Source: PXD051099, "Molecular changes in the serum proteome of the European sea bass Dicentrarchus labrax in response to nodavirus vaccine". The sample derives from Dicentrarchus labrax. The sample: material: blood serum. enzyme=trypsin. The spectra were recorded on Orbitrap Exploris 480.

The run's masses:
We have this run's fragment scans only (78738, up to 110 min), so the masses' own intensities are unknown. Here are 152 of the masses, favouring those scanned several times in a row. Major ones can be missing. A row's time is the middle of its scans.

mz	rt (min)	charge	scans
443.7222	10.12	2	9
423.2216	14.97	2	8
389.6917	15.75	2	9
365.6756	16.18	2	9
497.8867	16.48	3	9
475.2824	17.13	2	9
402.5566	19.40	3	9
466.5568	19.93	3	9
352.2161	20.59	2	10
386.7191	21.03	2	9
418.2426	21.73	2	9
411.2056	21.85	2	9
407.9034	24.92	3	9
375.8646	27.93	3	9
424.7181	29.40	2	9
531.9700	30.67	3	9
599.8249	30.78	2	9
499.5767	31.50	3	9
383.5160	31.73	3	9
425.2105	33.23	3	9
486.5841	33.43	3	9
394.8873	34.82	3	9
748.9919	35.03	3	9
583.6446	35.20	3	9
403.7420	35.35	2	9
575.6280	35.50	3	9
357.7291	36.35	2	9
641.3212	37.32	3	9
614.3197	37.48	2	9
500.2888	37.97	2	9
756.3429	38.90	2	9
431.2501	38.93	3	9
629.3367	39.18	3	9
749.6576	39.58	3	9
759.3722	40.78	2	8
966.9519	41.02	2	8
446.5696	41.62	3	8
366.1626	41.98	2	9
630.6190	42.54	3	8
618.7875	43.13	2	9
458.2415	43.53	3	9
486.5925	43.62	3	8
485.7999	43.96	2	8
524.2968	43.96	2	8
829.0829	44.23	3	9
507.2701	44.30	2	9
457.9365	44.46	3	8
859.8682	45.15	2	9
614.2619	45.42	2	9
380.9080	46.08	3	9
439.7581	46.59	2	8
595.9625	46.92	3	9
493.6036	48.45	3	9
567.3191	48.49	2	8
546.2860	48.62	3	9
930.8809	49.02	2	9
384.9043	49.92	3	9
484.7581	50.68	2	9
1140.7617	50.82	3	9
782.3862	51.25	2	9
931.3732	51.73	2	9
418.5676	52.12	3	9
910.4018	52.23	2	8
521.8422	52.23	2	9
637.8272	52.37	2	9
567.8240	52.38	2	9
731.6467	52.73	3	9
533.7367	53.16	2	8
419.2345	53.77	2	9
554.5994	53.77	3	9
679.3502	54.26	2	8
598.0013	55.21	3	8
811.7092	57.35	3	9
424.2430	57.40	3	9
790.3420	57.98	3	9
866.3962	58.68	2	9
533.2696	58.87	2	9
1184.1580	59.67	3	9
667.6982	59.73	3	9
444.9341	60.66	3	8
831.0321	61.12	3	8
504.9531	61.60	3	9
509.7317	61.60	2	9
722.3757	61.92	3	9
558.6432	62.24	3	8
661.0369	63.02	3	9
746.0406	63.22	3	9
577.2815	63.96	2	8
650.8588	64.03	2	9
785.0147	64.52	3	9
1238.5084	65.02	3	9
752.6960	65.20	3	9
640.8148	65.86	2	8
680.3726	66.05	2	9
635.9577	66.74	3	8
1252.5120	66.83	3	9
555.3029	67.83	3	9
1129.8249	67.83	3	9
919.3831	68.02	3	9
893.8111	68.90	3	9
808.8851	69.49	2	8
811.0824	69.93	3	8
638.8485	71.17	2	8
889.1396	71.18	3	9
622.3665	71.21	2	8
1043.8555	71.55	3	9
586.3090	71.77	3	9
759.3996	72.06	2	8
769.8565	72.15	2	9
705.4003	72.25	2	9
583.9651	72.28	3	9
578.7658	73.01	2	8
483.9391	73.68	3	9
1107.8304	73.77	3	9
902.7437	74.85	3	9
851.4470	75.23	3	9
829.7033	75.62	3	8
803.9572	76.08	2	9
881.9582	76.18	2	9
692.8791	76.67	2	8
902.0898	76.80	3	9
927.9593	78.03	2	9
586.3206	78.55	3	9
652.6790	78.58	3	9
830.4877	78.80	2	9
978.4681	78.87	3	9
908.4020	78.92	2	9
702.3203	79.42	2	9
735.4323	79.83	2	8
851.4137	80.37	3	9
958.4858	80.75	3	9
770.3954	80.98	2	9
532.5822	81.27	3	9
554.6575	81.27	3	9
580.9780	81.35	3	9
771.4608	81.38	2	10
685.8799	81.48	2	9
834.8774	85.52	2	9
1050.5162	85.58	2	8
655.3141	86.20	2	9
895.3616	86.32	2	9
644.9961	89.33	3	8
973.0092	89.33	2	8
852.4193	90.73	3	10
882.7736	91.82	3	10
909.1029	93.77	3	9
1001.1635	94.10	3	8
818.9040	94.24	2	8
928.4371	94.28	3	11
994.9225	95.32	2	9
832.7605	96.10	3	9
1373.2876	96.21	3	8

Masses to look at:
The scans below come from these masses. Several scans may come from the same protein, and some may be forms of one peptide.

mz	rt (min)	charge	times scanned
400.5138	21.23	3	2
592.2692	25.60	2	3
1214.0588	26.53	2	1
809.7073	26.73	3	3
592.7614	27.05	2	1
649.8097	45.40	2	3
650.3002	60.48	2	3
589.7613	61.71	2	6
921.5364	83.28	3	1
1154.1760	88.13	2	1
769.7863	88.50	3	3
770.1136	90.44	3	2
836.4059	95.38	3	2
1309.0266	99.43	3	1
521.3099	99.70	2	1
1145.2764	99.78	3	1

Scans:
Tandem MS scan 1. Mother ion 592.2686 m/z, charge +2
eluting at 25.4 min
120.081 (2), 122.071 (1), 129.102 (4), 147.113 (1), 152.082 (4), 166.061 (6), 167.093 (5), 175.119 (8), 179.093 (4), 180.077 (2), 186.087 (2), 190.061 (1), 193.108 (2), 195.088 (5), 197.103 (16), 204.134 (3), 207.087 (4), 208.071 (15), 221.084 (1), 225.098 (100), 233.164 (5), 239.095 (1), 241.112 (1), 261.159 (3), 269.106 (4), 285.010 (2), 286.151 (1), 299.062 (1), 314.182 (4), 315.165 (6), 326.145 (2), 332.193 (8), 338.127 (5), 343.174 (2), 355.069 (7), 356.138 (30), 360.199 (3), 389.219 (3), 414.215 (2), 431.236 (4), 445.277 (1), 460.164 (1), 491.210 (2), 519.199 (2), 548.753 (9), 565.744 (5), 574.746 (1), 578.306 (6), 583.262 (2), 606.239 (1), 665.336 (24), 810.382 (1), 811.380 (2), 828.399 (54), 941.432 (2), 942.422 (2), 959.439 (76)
Hits: {"SHMYSFAGQR": 0.99}
From: B30.2/SPRY domain-containing protein (si:ch211-14a17.10, A0A8P4GA14)
Peak identities:
120.081,immonium F
175.119,y1
186.087,internal GQ
197.103,a2
207.087,b2-H2O
225.098,b2
241.112,internal HM-CO
269.106,internal HM
286.151,y2-NH3
338.127,b3-H2O
343.174,y3-NH3
356.138,b3
360.199,y3
431.236,y4
491.210,a4
519.199,b4
548.753,y9++
578.306,y5
583.262,prec-H2O++
606.239,b5
665.336,y6
810.382,y7-H2O
811.380,y7-NH3
828.399,y7
941.432,y8-H2O
959.439,y8

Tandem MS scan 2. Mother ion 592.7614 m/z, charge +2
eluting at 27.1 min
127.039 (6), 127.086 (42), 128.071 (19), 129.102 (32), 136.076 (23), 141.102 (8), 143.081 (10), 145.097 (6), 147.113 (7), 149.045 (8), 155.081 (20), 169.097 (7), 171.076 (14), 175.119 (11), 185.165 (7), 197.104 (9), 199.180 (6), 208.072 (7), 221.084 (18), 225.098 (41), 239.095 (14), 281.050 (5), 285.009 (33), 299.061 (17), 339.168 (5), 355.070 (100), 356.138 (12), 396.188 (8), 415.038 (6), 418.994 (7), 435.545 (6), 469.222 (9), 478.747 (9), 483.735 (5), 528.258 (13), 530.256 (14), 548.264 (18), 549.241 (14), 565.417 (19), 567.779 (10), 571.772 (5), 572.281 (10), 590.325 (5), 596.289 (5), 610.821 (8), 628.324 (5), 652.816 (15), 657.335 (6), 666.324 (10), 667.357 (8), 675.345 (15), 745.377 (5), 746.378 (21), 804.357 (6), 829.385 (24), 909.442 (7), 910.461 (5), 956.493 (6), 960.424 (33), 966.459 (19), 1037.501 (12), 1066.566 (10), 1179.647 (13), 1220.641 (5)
Compared with scan 1, this peptide measures about 0.99 Da heavier. Recurring here: that scan's b2, b3 and y1. Shifted by that mass, divided by the ion's charge: scan 1's y6 to 666.324, y7 to 829.385, y8 to 960.424, y9++ to 549.241.
Hits: {"SHMYSFAGQ[Deamidated]R": 0.90}
From: B30.2/SPRY domain-containing protein (si:ch211-14a17.10, A0A8P4GA14)
Peak identities:
136.076,immonium Y
175.119,y1
197.104,a2
225.098,b2
356.138,b3
549.241,y9++
666.324,y6
829.385,y7
960.424,y8

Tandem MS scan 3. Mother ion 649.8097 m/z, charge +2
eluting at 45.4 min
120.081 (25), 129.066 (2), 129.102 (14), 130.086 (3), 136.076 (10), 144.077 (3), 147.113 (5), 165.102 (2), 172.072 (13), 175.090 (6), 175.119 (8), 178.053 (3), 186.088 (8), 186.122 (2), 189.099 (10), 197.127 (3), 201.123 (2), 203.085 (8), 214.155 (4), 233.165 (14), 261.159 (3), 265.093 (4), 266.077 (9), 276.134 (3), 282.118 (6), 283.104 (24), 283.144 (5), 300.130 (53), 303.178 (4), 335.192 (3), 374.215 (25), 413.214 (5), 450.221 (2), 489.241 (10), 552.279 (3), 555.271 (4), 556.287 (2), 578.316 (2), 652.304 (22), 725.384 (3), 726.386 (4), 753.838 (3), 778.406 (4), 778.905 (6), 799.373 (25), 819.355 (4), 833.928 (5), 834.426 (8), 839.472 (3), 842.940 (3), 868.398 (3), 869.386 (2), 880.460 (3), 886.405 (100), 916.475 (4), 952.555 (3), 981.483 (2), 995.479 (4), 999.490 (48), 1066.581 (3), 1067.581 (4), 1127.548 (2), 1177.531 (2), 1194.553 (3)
Hits: {"NGQISFYDAGAR": 0.99}
From: B30.2/SPRY domain-containing protein (si:ch211-14a17.10, A0A8P4GA14)
Peak identities:
120.081,immonium F
129.066,internal AG
136.076,immonium Y
144.077,a2
172.072,b2
175.119,y1
186.088,internal GQ
201.123,internal IS
282.118,b3-H2O
283.104,b3-NH3
300.130,b3
303.178,y3
374.215,y4
413.214,b4
489.241,y5
555.271,y10-H2O++
652.304,y6
799.373,y7
868.398,y8-H2O
869.386,y8-NH3
886.405,y8
981.483,y9-H2O
999.490,y9
1127.548,y10

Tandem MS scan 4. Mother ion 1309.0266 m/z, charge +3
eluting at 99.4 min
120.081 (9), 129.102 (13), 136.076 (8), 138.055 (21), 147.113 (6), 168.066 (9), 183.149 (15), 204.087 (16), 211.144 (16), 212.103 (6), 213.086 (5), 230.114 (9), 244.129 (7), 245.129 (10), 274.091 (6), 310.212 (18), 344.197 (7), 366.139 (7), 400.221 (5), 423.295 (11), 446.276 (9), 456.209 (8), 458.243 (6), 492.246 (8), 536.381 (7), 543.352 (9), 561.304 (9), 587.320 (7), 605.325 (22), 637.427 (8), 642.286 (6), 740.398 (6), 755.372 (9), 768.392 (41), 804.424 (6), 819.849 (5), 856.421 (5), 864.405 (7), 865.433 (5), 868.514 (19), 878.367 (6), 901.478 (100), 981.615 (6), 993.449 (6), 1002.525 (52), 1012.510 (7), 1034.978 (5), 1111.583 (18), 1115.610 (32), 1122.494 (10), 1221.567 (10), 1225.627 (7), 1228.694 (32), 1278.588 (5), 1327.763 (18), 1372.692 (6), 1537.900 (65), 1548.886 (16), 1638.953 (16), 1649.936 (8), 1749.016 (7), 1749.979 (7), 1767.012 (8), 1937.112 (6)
Hits: {"FTDKIYPFVNFC[Carbamidomethyl]VEEVGIQTPIVLLTPGSVDWIK": 0.99}
From: B30.2/SPRY domain-containing protein (si:ch211-14a17.10, A0A8P4GA14)
Peak identities:
120.081,immonium F
129.102,y1-H2O
136.076,immonium Y
147.113,y1
183.149,internal PI-CO
211.144,internal PI
212.103,internal QT-H2O
230.114,internal QT
244.129,internal DK
245.129,internal PF
310.212,internal PIV
344.197,internal PFV
400.221,internal GIQT
423.295,internal PIVL
446.276,y3
456.209,internal PGSVD
458.243,internal PFVN
492.246,b4
536.381,internal PIVLL
561.304,y4
587.320,b5-H2O
605.325,b5
637.427,internal PIVLLT
642.286,internal PGSVDW
740.398,a6
768.392,b6
804.424,y7
901.478,y8
1002.525,y9
1012.510,b8
1111.583,b9
1115.610,y10
1225.627,b10
1228.694,y11
1327.763,y12
1372.692,b11
1537.900,y14
1638.953,y15
1749.979,y16-NH3
1767.012,y16
1937.112,y18

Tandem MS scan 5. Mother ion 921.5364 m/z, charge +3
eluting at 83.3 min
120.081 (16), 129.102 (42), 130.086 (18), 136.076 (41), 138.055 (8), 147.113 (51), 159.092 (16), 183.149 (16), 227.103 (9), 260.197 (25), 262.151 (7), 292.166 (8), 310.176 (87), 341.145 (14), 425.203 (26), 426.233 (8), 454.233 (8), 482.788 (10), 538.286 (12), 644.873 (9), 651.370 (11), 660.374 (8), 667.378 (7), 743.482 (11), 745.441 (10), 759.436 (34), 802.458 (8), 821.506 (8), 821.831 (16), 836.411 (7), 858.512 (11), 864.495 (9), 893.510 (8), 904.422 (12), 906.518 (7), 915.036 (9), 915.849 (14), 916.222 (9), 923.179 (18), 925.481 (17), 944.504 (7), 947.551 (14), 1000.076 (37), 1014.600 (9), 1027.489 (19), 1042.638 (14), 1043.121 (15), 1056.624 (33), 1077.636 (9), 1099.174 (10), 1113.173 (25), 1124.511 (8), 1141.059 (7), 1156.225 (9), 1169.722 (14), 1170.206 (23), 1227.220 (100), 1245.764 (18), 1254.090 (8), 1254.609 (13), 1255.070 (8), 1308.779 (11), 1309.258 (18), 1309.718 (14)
Hits: {"AIDRRPAAIPVQTQPLTLGILLDYK": 0.90}
From: B30.2/SPRY domain-containing protein (si:ch211-14a17.10, A0A8P4GA14)
Peak identities:
129.102,y1-H2O
130.086,y1-NH3
136.076,immonium Y
147.113,y1
292.166,y2-H2O
310.176,y2
425.203,y3
426.233,internal PVQT
482.788,b9++
538.286,y4
644.873,b12++
651.370,y5
759.436,b14++
864.495,b16++
906.518,b17-NH3++
915.036,b17++
915.849,prec-NH3+++
947.551,b9-NH3
1000.076,b19++
1056.624,b20++
1113.173,b21++
1169.722,b22++
1227.220,b23++
1245.764,y11

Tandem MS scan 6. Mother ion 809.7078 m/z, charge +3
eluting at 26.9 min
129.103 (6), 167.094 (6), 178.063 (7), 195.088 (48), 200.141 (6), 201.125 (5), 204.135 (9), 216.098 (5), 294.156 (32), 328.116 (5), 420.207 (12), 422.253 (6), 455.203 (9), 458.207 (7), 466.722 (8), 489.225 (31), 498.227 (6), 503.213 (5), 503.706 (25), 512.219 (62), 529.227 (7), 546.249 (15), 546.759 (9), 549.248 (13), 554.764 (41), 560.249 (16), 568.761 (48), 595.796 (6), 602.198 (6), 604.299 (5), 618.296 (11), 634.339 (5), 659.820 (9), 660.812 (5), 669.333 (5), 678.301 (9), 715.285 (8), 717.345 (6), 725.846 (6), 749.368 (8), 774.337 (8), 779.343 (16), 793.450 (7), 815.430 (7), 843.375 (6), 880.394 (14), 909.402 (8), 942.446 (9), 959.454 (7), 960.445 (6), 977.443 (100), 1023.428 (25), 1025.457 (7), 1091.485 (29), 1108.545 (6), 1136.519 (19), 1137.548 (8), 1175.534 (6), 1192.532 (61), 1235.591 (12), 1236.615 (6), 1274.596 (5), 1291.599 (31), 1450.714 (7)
Hits: {"GHVKPDDC[Carbamidomethyl]NLVTNPTTEESEGK": 0.75, "another sequence or form": 0.25}
Peak identities:
129.103,y1-H2O
167.094,y3++
195.088,b2
201.125,internal VT
204.135,y2
216.098,internal TN
294.156,b3
328.116,internal PDD
420.207,y4
422.253,b4
455.203,b8++
489.225,y9++
503.213,b9-H2O++
503.706,b9-NH3++
512.219,b9++
546.249,y10++
549.248,y5
560.249,b10-NH3++
568.761,b10++
618.296,b11++
634.339,b6
659.820,b12-H2O++
678.301,y6
725.846,b13++
749.368,b7
779.343,y7
880.394,y8
909.402,b8
977.443,y9
1023.428,b9
1091.485,y10
1136.519,b10
1192.532,y11
1235.591,b11
1274.596,y12-NH3
1291.599,y12

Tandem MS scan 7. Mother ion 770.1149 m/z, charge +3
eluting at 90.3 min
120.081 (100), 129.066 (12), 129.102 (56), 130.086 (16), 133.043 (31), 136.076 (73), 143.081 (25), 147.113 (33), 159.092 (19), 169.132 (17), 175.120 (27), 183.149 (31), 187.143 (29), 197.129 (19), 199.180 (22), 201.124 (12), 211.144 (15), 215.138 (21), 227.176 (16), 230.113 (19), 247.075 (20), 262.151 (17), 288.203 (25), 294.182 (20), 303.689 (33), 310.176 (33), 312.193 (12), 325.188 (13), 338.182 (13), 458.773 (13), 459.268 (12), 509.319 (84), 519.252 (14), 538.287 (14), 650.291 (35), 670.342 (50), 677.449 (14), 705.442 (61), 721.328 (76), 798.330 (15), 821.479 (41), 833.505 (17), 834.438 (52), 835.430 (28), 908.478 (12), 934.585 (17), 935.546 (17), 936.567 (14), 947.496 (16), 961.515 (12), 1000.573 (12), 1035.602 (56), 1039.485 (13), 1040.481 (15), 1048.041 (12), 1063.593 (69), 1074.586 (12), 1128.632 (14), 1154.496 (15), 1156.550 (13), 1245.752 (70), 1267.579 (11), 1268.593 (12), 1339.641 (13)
Hits: {"RPAAIPVQTQ[Deamidated]PLTLGILLDYK": 0.30, "RPAAIPVQ[Deamidated]TQPLTLGILLDYK": 0.05, "another sequence or form": 0.65}
Same sequence; the site is what is uncertain.
From: B30.2/SPRY domain-containing protein (si:ch211-14a17.10, A0A8P4GA14), if the peptide is right
Peak identities under the best match:
129.102,y1-H2O
130.086,y1-NH3
136.076,immonium Y
147.113,y1
294.182,internal PLT-H2O
303.689,b6++
310.176,y2
312.193,internal PLT
325.188,internal PVQ
458.773,b9-H2O++
459.268,b9-NH3++
509.319,b5
538.287,y4
677.449,a7
705.442,b7
821.479,y7
833.505,b8
1035.602,y9
1063.593,b10
1245.752,y11

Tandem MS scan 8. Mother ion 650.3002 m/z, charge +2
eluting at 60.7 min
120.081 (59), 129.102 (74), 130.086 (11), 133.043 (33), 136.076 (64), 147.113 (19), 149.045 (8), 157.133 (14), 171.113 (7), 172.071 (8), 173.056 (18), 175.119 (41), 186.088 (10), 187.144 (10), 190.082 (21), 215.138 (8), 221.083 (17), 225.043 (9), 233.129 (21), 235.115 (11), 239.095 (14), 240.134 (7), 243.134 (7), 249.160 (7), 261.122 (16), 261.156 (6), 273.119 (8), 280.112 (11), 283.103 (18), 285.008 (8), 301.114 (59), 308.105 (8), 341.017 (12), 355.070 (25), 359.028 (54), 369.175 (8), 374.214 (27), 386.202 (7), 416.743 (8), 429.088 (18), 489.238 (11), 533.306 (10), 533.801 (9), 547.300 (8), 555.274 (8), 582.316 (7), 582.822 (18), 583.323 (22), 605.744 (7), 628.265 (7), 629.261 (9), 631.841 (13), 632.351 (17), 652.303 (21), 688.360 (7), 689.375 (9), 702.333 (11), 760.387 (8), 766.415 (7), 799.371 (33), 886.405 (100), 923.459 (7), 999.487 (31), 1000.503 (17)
Compared with scan 3, this peptide measures about 0.98 Da heavier. Shared peaks include that scan's y1, y4, y5, y6, y7, y8 and y9. Moved by the same mass: scan 3's b2 to 173.056, b3 to 301.114.
Hits: {"N[Deamidated]GQISFYDAGAR": 0.90, "NGQ[Deamidated]ISFYDAGAR": 0.05}
Same sequence; the site is what is uncertain.
From: B30.2/SPRY domain-containing protein (si:ch211-14a17.10, A0A8P4GA14)
Peak identities under the best match:
120.081,immonium F
136.076,immonium Y
173.056,b2
175.119,y1
186.088,internal GQ
273.119,a3
283.103,b3-H2O
301.114,b3
374.214,y4
386.202,internal GQIS
489.238,y5
555.274,y10-H2O++
652.303,y6
799.371,y7
886.405,y8
999.487,y9

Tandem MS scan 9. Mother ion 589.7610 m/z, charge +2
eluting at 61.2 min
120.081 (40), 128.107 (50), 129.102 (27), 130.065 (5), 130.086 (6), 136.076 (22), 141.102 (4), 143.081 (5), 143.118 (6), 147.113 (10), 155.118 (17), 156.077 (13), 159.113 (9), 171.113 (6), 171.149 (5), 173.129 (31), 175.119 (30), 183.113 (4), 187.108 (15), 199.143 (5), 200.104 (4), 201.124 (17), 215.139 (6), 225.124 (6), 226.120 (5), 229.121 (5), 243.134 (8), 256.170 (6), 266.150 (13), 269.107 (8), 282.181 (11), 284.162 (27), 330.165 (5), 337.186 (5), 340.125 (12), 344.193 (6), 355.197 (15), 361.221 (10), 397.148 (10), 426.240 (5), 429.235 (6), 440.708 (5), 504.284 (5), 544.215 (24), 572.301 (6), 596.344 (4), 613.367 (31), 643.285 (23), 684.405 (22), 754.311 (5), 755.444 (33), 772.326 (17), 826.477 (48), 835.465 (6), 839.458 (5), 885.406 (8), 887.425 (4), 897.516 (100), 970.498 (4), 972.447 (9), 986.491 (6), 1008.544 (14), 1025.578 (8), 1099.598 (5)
Hits: no reliable match

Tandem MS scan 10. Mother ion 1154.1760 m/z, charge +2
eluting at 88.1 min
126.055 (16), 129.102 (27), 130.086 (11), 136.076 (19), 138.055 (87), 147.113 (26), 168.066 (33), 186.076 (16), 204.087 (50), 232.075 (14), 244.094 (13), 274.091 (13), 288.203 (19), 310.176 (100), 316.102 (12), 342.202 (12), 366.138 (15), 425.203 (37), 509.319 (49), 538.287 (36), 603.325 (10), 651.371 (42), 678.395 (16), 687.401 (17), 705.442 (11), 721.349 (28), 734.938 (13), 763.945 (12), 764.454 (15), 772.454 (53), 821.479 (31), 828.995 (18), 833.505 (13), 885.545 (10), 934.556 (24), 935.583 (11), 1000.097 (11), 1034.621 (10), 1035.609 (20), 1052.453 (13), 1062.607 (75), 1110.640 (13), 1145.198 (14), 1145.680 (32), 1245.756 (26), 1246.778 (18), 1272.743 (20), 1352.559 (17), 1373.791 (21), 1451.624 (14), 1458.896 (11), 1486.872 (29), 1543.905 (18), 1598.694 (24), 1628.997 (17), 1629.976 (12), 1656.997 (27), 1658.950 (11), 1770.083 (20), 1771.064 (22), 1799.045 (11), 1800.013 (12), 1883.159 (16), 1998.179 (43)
Compared with scan 5, this peptide measures about 455.25 Da lighter. Recurring here: that scan's y1, y2, y3, y4, y5 and y11. Shifted by that mass, divided by the ion's charge: that scan's b17++ to 687.401 (b13++ here), b19++ to 772.454 (b15++ here), b20++ to 828.995 (b16++ here), b21++ to 885.545 (b17++ here).
Hits: {"RPAAIPVQTQPLTLGILLDYK": 0.99}
From: B30.2/SPRY domain-containing protein (si:ch211-14a17.10, A0A8P4GA14)
Peak identities:
129.102,y1-H2O
130.086,y1-NH3
136.076,immonium Y
147.113,y1
310.176,y2
342.202,internal LLD
425.203,y3
509.319,b5
538.287,y4
651.371,y5
678.395,b13-H2O++
687.401,b13++
705.442,b7
734.938,b14-H2O++
763.945,b15-NH3++
764.454,y6
772.454,b15++
821.479,y7
828.995,b16++
833.505,b8
885.545,b17++
934.556,b9
1035.609,y9
1062.607,b10
1245.756,y11
1272.743,b12
1373.791,b13
1486.872,b14
1543.905,b15
1628.997,a16
1656.997,b16
1770.083,b17
1799.045,y16
1883.159,b18
1998.179,b19

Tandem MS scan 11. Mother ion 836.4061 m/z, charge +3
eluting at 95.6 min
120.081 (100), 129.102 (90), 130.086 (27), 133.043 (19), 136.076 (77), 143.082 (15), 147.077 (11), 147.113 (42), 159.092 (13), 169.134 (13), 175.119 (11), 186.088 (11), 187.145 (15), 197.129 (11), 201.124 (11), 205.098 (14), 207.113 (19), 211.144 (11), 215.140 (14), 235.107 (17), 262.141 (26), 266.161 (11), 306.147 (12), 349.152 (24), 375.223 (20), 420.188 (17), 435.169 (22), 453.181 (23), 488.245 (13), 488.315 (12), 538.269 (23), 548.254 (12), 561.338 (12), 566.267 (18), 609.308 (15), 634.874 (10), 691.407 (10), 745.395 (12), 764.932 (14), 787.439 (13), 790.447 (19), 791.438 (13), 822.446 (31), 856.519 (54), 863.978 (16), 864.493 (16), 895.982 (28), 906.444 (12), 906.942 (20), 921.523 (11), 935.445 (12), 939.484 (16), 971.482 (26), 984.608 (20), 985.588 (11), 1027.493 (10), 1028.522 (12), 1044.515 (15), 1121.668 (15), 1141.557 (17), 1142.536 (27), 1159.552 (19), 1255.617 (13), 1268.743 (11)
Hits: no confident match

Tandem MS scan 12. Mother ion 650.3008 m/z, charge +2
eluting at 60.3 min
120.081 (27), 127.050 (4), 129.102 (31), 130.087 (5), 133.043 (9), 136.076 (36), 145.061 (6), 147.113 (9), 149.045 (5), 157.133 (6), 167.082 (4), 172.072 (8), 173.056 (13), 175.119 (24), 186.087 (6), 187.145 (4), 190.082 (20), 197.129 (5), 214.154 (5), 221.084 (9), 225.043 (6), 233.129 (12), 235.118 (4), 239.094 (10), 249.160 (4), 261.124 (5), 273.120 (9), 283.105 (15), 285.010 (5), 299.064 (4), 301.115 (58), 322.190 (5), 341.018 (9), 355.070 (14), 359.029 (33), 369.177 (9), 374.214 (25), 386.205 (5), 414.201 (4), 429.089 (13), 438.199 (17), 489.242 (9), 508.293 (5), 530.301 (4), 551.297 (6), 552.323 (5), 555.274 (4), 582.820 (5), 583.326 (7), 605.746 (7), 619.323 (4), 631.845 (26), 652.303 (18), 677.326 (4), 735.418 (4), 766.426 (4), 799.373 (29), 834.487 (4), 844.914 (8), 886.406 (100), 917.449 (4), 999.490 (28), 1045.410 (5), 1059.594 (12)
The same precursor as scan 8 and at about the same time. The peaks in common include that scan's b3, y1, y4, y5, y6, y7, y8 and y9.
Hits: {"N[Deamidated]GQISFYDAGAR": 0.95}
From: B30.2/SPRY domain-containing protein (si:ch211-14a17.10, A0A8P4GA14)
Peak identities:
120.081,immonium F
136.076,immonium Y
145.061,a2
173.056,b2
175.119,y1
186.087,internal GQ
273.120,a3
283.105,b3-H2O
301.115,b3
374.214,y4
386.205,a4
414.201,b4
489.242,y5
555.274,y10-H2O++
652.303,y6
799.373,y7
886.406,y8
999.490,y9

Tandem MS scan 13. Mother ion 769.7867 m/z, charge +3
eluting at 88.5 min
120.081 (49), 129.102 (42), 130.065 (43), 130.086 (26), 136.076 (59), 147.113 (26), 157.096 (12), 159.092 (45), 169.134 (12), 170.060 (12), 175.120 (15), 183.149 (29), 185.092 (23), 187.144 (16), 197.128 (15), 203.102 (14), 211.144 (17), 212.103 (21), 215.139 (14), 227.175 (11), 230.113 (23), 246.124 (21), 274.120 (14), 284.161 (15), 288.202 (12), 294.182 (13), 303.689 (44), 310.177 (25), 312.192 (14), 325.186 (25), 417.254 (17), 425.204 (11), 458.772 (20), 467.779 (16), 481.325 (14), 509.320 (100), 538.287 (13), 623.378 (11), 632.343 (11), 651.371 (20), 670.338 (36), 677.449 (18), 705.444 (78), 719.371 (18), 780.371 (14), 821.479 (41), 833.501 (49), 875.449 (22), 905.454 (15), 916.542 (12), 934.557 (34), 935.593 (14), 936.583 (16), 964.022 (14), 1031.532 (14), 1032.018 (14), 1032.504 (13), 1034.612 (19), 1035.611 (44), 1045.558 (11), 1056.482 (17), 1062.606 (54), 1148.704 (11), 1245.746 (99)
Same neutral mass as scan 10, at another charge and at about the same time. Shared peaks include that scan's y1, y2, y3, y4, y5, y7, y9 and y11.
Hits: {"RPAAIPVQTQPLTLGILLDYK": 0.99}
From: B30.2/SPRY domain-containing protein (si:ch211-14a17.10, A0A8P4GA14)
Peak identities:
129.102,y1-H2O
130.086,y1-NH3
136.076,immonium Y
147.113,y1
169.134,internal PV-CO
183.149,internal IP-CO
187.144,internal LT-CO
197.128,internal PV
211.144,internal IP
212.103,internal QT-H2O
215.139,internal LT
227.175,internal IL
230.113,internal QT
294.182,internal PLT-H2O
303.689,b6++
310.177,y2
312.192,internal PLT
325.186,internal PVQ
417.254,b8++
425.204,y3
458.772,b9-H2O++
467.779,b9++
481.325,a5
509.320,b5
538.287,y4
623.378,y11++
651.371,y5
677.449,a7
705.444,b7
821.479,y7
833.501,b8
916.542,b9-H2O
934.557,b9
1034.612,a10
1035.611,y9
1062.606,b10
1148.704,y10
1245.746,y11

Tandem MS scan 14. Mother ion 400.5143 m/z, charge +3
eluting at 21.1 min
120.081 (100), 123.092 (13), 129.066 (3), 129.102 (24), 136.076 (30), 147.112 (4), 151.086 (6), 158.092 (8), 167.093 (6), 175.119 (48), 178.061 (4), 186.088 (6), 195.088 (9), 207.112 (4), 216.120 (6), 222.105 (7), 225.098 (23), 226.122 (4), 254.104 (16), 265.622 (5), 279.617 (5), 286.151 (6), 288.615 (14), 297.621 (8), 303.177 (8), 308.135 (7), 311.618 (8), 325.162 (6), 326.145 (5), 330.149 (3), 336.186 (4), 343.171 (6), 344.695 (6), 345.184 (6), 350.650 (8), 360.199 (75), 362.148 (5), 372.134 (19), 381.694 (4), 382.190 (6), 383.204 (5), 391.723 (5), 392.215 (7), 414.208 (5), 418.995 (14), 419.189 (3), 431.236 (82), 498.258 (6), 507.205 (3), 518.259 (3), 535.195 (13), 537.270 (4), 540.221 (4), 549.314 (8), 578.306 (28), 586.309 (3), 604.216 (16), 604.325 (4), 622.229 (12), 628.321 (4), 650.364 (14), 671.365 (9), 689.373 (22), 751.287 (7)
Compared with scan 1, the neutral mass is about 16.00 Da heavier. Shared peaks include scan 1's b2, y1, y3, y4 and y5. Moved by the same mass: that scan's b3 to 372.134, b4 to 535.195, b5 to 622.229.
Hits: {"SHM[Oxidation]YSFAGQR": 0.99}
From: B30.2/SPRY domain-containing protein (si:ch211-14a17.10, A0A8P4GA14)
Peak identities:
120.081,immonium F
129.066,internal AG
136.076,immonium Y
158.092,y1-NH3
175.119,y1
186.088,internal GQ
216.120,y4++
225.098,b2
286.151,y2-NH3
303.177,y2
308.135,b3-CH4SO
311.618,b5++
343.171,y3-NH3
360.199,y3
372.134,b3
414.208,y4-NH3
431.236,y4
507.205,a4
535.195,b4
578.306,y5
604.216,b5-H2O
622.229,b5
751.287,b6-H2O

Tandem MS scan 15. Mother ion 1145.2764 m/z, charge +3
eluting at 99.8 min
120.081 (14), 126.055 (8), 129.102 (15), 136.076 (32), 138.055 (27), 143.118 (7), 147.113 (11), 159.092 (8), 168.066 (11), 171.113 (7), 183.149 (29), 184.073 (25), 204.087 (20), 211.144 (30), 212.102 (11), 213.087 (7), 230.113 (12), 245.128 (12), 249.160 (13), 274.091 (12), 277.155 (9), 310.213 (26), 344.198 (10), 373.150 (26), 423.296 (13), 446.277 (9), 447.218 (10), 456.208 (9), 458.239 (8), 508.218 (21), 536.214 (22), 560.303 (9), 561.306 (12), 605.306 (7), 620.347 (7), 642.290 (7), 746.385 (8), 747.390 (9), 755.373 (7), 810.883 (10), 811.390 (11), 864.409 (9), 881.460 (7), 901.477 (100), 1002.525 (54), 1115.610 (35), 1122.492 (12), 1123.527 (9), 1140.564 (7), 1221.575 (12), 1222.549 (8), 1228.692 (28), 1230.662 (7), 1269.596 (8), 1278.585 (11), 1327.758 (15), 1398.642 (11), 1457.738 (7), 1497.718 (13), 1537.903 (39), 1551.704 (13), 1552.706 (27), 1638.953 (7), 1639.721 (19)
Compared with scan 4, this peptide measures about 491.25 Da lighter. Recurring here: that scan's y4, y8, y9, y10, y11, y12, y14 and y15. Moved by the same mass: scan 4's b9 to 620.347 (b5 here), b11 to 881.460 (b7 here).
Hits: {"IYPFVNFC[Carbamidomethyl]VEEVGIQTPIVLLTPGSVDWIK": 0.99}
From: B30.2/SPRY domain-containing protein (si:ch211-14a17.10, A0A8P4GA14)
Peak identities:
120.081,immonium F
129.102,y1-H2O
136.076,immonium Y
143.118,internal GI-CO
147.113,y1
159.092,immonium W
171.113,internal GI
183.149,internal PI-CO
211.144,internal PI
212.102,internal QT-H2O
230.113,internal QT
245.128,internal PF
249.160,a2
277.155,b2
310.213,internal PIV
344.198,internal PFV
423.296,internal PIVL
446.277,y3
456.208,internal PGSVD
458.239,internal PFVN
536.214,internal FC[Carbamidomethyl]VE
561.306,y4
605.306,internal PFVNF
620.347,b5
642.290,internal PGSVDW
881.460,b7
901.477,y8
1002.525,y9
1115.610,y10
1123.527,b9-NH3
1140.564,b9
1228.692,y11
1269.596,b10
1327.758,y12
1398.642,b11
1497.718,b12
1537.903,y14
1638.953,y15

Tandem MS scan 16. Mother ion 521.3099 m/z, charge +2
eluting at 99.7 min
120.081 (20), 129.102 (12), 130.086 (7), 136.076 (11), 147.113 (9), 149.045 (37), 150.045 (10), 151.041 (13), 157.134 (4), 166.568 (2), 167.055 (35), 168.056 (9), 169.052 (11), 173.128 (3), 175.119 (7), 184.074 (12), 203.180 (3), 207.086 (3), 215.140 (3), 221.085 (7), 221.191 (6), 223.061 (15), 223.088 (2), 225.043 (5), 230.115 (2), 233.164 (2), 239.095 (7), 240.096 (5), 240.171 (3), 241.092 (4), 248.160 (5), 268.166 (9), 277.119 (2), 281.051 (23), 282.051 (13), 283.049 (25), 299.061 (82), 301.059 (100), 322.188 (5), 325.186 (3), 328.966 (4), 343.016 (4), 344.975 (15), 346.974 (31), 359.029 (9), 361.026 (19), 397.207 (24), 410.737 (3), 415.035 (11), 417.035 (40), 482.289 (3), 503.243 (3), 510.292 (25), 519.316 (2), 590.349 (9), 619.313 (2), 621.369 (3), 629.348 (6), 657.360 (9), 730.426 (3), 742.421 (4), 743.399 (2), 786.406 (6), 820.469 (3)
Hits: unassigned

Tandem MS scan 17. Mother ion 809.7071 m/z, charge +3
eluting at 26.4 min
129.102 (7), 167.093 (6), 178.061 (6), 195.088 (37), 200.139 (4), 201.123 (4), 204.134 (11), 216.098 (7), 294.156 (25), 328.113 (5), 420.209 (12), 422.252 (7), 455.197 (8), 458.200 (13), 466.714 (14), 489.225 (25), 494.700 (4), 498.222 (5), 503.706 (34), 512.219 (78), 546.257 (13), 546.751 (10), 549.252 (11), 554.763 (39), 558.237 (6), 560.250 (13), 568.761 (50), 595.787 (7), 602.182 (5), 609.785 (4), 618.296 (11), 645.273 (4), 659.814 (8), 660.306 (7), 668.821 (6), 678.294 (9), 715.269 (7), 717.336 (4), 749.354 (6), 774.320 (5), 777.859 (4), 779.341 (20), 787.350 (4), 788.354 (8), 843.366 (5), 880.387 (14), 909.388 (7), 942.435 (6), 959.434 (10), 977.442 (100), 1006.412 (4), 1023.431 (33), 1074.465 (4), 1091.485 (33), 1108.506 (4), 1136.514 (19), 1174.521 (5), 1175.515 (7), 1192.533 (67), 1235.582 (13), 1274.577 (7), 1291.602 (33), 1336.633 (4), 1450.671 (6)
Hits: {"GHVKPDDC[Carbamidomethyl]NLVTNPTTEESEGK": 0.75, "another sequence or form": 0.25}
Peak identities:
129.102,y1-H2O
167.093,y3++
195.088,b2
201.123,internal VT
204.134,y2
216.098,internal TN
294.156,b3
328.113,internal PDD
420.209,y4
422.252,b4
455.197,b8++
489.225,y9++
503.706,b9-NH3++
512.219,b9++
549.252,y5
558.237,internal PTTEE
560.250,b10-NH3++
568.761,b10++
609.785,b11-NH3++
618.296,b11++
645.273,internal PTTEES
659.814,b12-H2O++
660.306,b12-NH3++
668.821,b12++
678.294,y6
715.269,internal PDDC[Carbamidomethyl]NL
749.354,b7
779.341,y7
880.387,y8
909.388,b8
959.434,y9-H2O
977.442,y9
1006.412,b9-NH3
1023.431,b9
1074.465,y10-NH3
1091.485,y10
1108.506,y20-NH3++
1136.514,b10
1174.521,y11-H2O
1175.515,y11-NH3
1192.533,y11
1235.582,b11
1274.577,y12-NH3
1291.602,y12
1336.633,b12
1450.671,b13

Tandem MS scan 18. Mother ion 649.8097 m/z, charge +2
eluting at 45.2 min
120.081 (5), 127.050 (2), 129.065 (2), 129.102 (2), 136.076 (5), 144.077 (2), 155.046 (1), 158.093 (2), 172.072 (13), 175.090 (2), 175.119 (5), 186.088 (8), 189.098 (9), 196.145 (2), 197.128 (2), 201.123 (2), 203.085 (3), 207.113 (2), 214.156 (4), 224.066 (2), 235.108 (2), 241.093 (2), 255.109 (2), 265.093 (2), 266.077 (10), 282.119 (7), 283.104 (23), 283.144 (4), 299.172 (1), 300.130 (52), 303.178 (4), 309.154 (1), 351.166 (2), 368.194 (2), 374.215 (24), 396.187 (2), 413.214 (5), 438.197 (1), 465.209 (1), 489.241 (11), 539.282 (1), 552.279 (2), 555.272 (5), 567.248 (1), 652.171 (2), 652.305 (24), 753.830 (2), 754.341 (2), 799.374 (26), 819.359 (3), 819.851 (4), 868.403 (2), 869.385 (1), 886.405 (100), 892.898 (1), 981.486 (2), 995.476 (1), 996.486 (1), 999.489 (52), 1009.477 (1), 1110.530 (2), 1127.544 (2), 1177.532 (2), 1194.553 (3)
Same precursor as scan 3 and at about the same time. The peaks in common include that scan's y3, y4, y5, y6, y7, y8, y9 and y10.
Hits: {"NGQISFYDAGAR": 0.99}
From: B30.2/SPRY domain-containing protein (si:ch211-14a17.10, A0A8P4GA14)
Peak identities:
120.081,immonium F
129.065,internal AG
136.076,immonium Y
144.077,a2
155.046,b2-NH3
158.093,y1-NH3
172.072,b2
175.119,y1
186.088,internal GQ
201.123,internal IS
207.113,internal SF-CO
235.108,internal SF
282.119,b3-H2O
283.104,b3-NH3
299.172,internal GQI
300.130,b3
303.178,y3
374.215,y4
396.187,b4-NH3
413.214,b4
489.241,y5
555.272,y10-H2O++
652.305,y6
799.374,y7
868.403,y8-H2O
869.385,y8-NH3
886.405,y8
981.486,y9-H2O
999.489,y9
1110.530,y10-NH3
1127.544,y10

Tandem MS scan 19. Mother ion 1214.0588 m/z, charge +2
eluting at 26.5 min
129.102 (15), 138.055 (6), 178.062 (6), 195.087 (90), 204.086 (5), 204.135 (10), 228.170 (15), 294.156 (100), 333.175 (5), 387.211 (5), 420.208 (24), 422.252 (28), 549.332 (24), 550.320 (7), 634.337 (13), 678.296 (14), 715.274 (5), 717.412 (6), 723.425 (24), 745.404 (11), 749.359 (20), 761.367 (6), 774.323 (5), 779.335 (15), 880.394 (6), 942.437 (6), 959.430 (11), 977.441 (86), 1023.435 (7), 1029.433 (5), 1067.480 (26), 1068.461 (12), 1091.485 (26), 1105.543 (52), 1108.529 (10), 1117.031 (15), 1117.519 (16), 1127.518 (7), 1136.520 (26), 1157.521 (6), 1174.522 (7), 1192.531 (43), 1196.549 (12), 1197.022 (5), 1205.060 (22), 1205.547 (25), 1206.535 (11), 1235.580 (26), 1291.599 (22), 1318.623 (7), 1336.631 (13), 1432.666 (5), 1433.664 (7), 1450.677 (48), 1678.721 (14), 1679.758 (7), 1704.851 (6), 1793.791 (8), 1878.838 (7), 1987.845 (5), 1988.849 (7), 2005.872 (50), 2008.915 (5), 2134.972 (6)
Hits: {"GHVKPDDC[Carbamidomethyl]NLVTNPTTEESEGK": 0.75, "another sequence or form": 0.25}
Peak identities:
129.102,y1-H2O
195.087,b2
204.135,y2
228.170,internal VK
294.156,b3
333.175,y3
420.208,y4
422.252,b4
634.337,b6
678.296,y6
715.274,internal PDDC[Carbamidomethyl]NL
749.359,b7
779.335,y7
880.394,y8
959.430,y9-H2O
977.441,y9
1023.435,b9
1067.480,y19++
1091.485,y10
1117.031,y20++
1136.520,b10
1174.522,y11-H2O
1192.531,y11
1205.060,prec-H2O++
1205.547,prec-NH3++
1235.580,b11
1291.599,y12
1318.623,b12-H2O
1336.631,b12
1432.666,b13-H2O
1433.664,b13-NH3
1450.677,b13
1793.791,y16
1878.838,b17
1987.845,y18-H2O
1988.849,y18-NH3
2005.872,y18

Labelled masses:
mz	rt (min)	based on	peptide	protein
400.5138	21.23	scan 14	SHM[Oxidation]YSFAGQR	si:ch211-14a17.10
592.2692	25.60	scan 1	SHMYSFAGQR	si:ch211-14a17.10
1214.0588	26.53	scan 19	GHVKPDDC[Carbamidomethyl]NLVTNPTTEESEGK (uncertain)	-
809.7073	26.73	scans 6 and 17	GHVKPDDC[Carbamidomethyl]NLVTNPTTEESEGK (uncertain)	-
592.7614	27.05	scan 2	SHMYSFAGQ[Deamidated]R	si:ch211-14a17.10
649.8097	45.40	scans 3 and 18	NGQISFYDAGAR	si:ch211-14a17.10
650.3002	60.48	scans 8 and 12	N[Deamidated]GQISFYDAGAR	si:ch211-14a17.10
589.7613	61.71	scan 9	unknown	-
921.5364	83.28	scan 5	AIDRRPAAIPVQTQPLTLGILLDYK	si:ch211-14a17.10
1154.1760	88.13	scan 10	RPAAIPVQTQPLTLGILLDYK	si:ch211-14a17.10
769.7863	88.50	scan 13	RPAAIPVQTQPLTLGILLDYK	si:ch211-14a17.10
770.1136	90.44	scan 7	RPAAIPVQTQ[Deamidated]PLTLGILLDYK (only a guess)	si:ch211-14a17.10, if the peptide is right
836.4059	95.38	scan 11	unknown	-
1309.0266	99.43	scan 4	FTDKIYPFVNFC[Carbamidomethyl]VEEVGIQTPIVLLTPGSVDWIK	si:ch211-14a17.10
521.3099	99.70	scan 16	unknown	-
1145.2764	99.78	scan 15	IYPFVNFC[Carbamidomethyl]VEEVGIQTPIVLLTPGSVDWIK	si:ch211-14a17.10

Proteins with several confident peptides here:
- Scans 1, 2, 3, 4, 5, 8, 10, 12, 13, 14, 15 and 18: 6 peptides of B30.2/SPRY domain-containing protein (si:ch211-14a17.10, A0A8P4GA14). These scans cover residues 1500-1580 of its 1580 residues. Scan 7 may belong here too.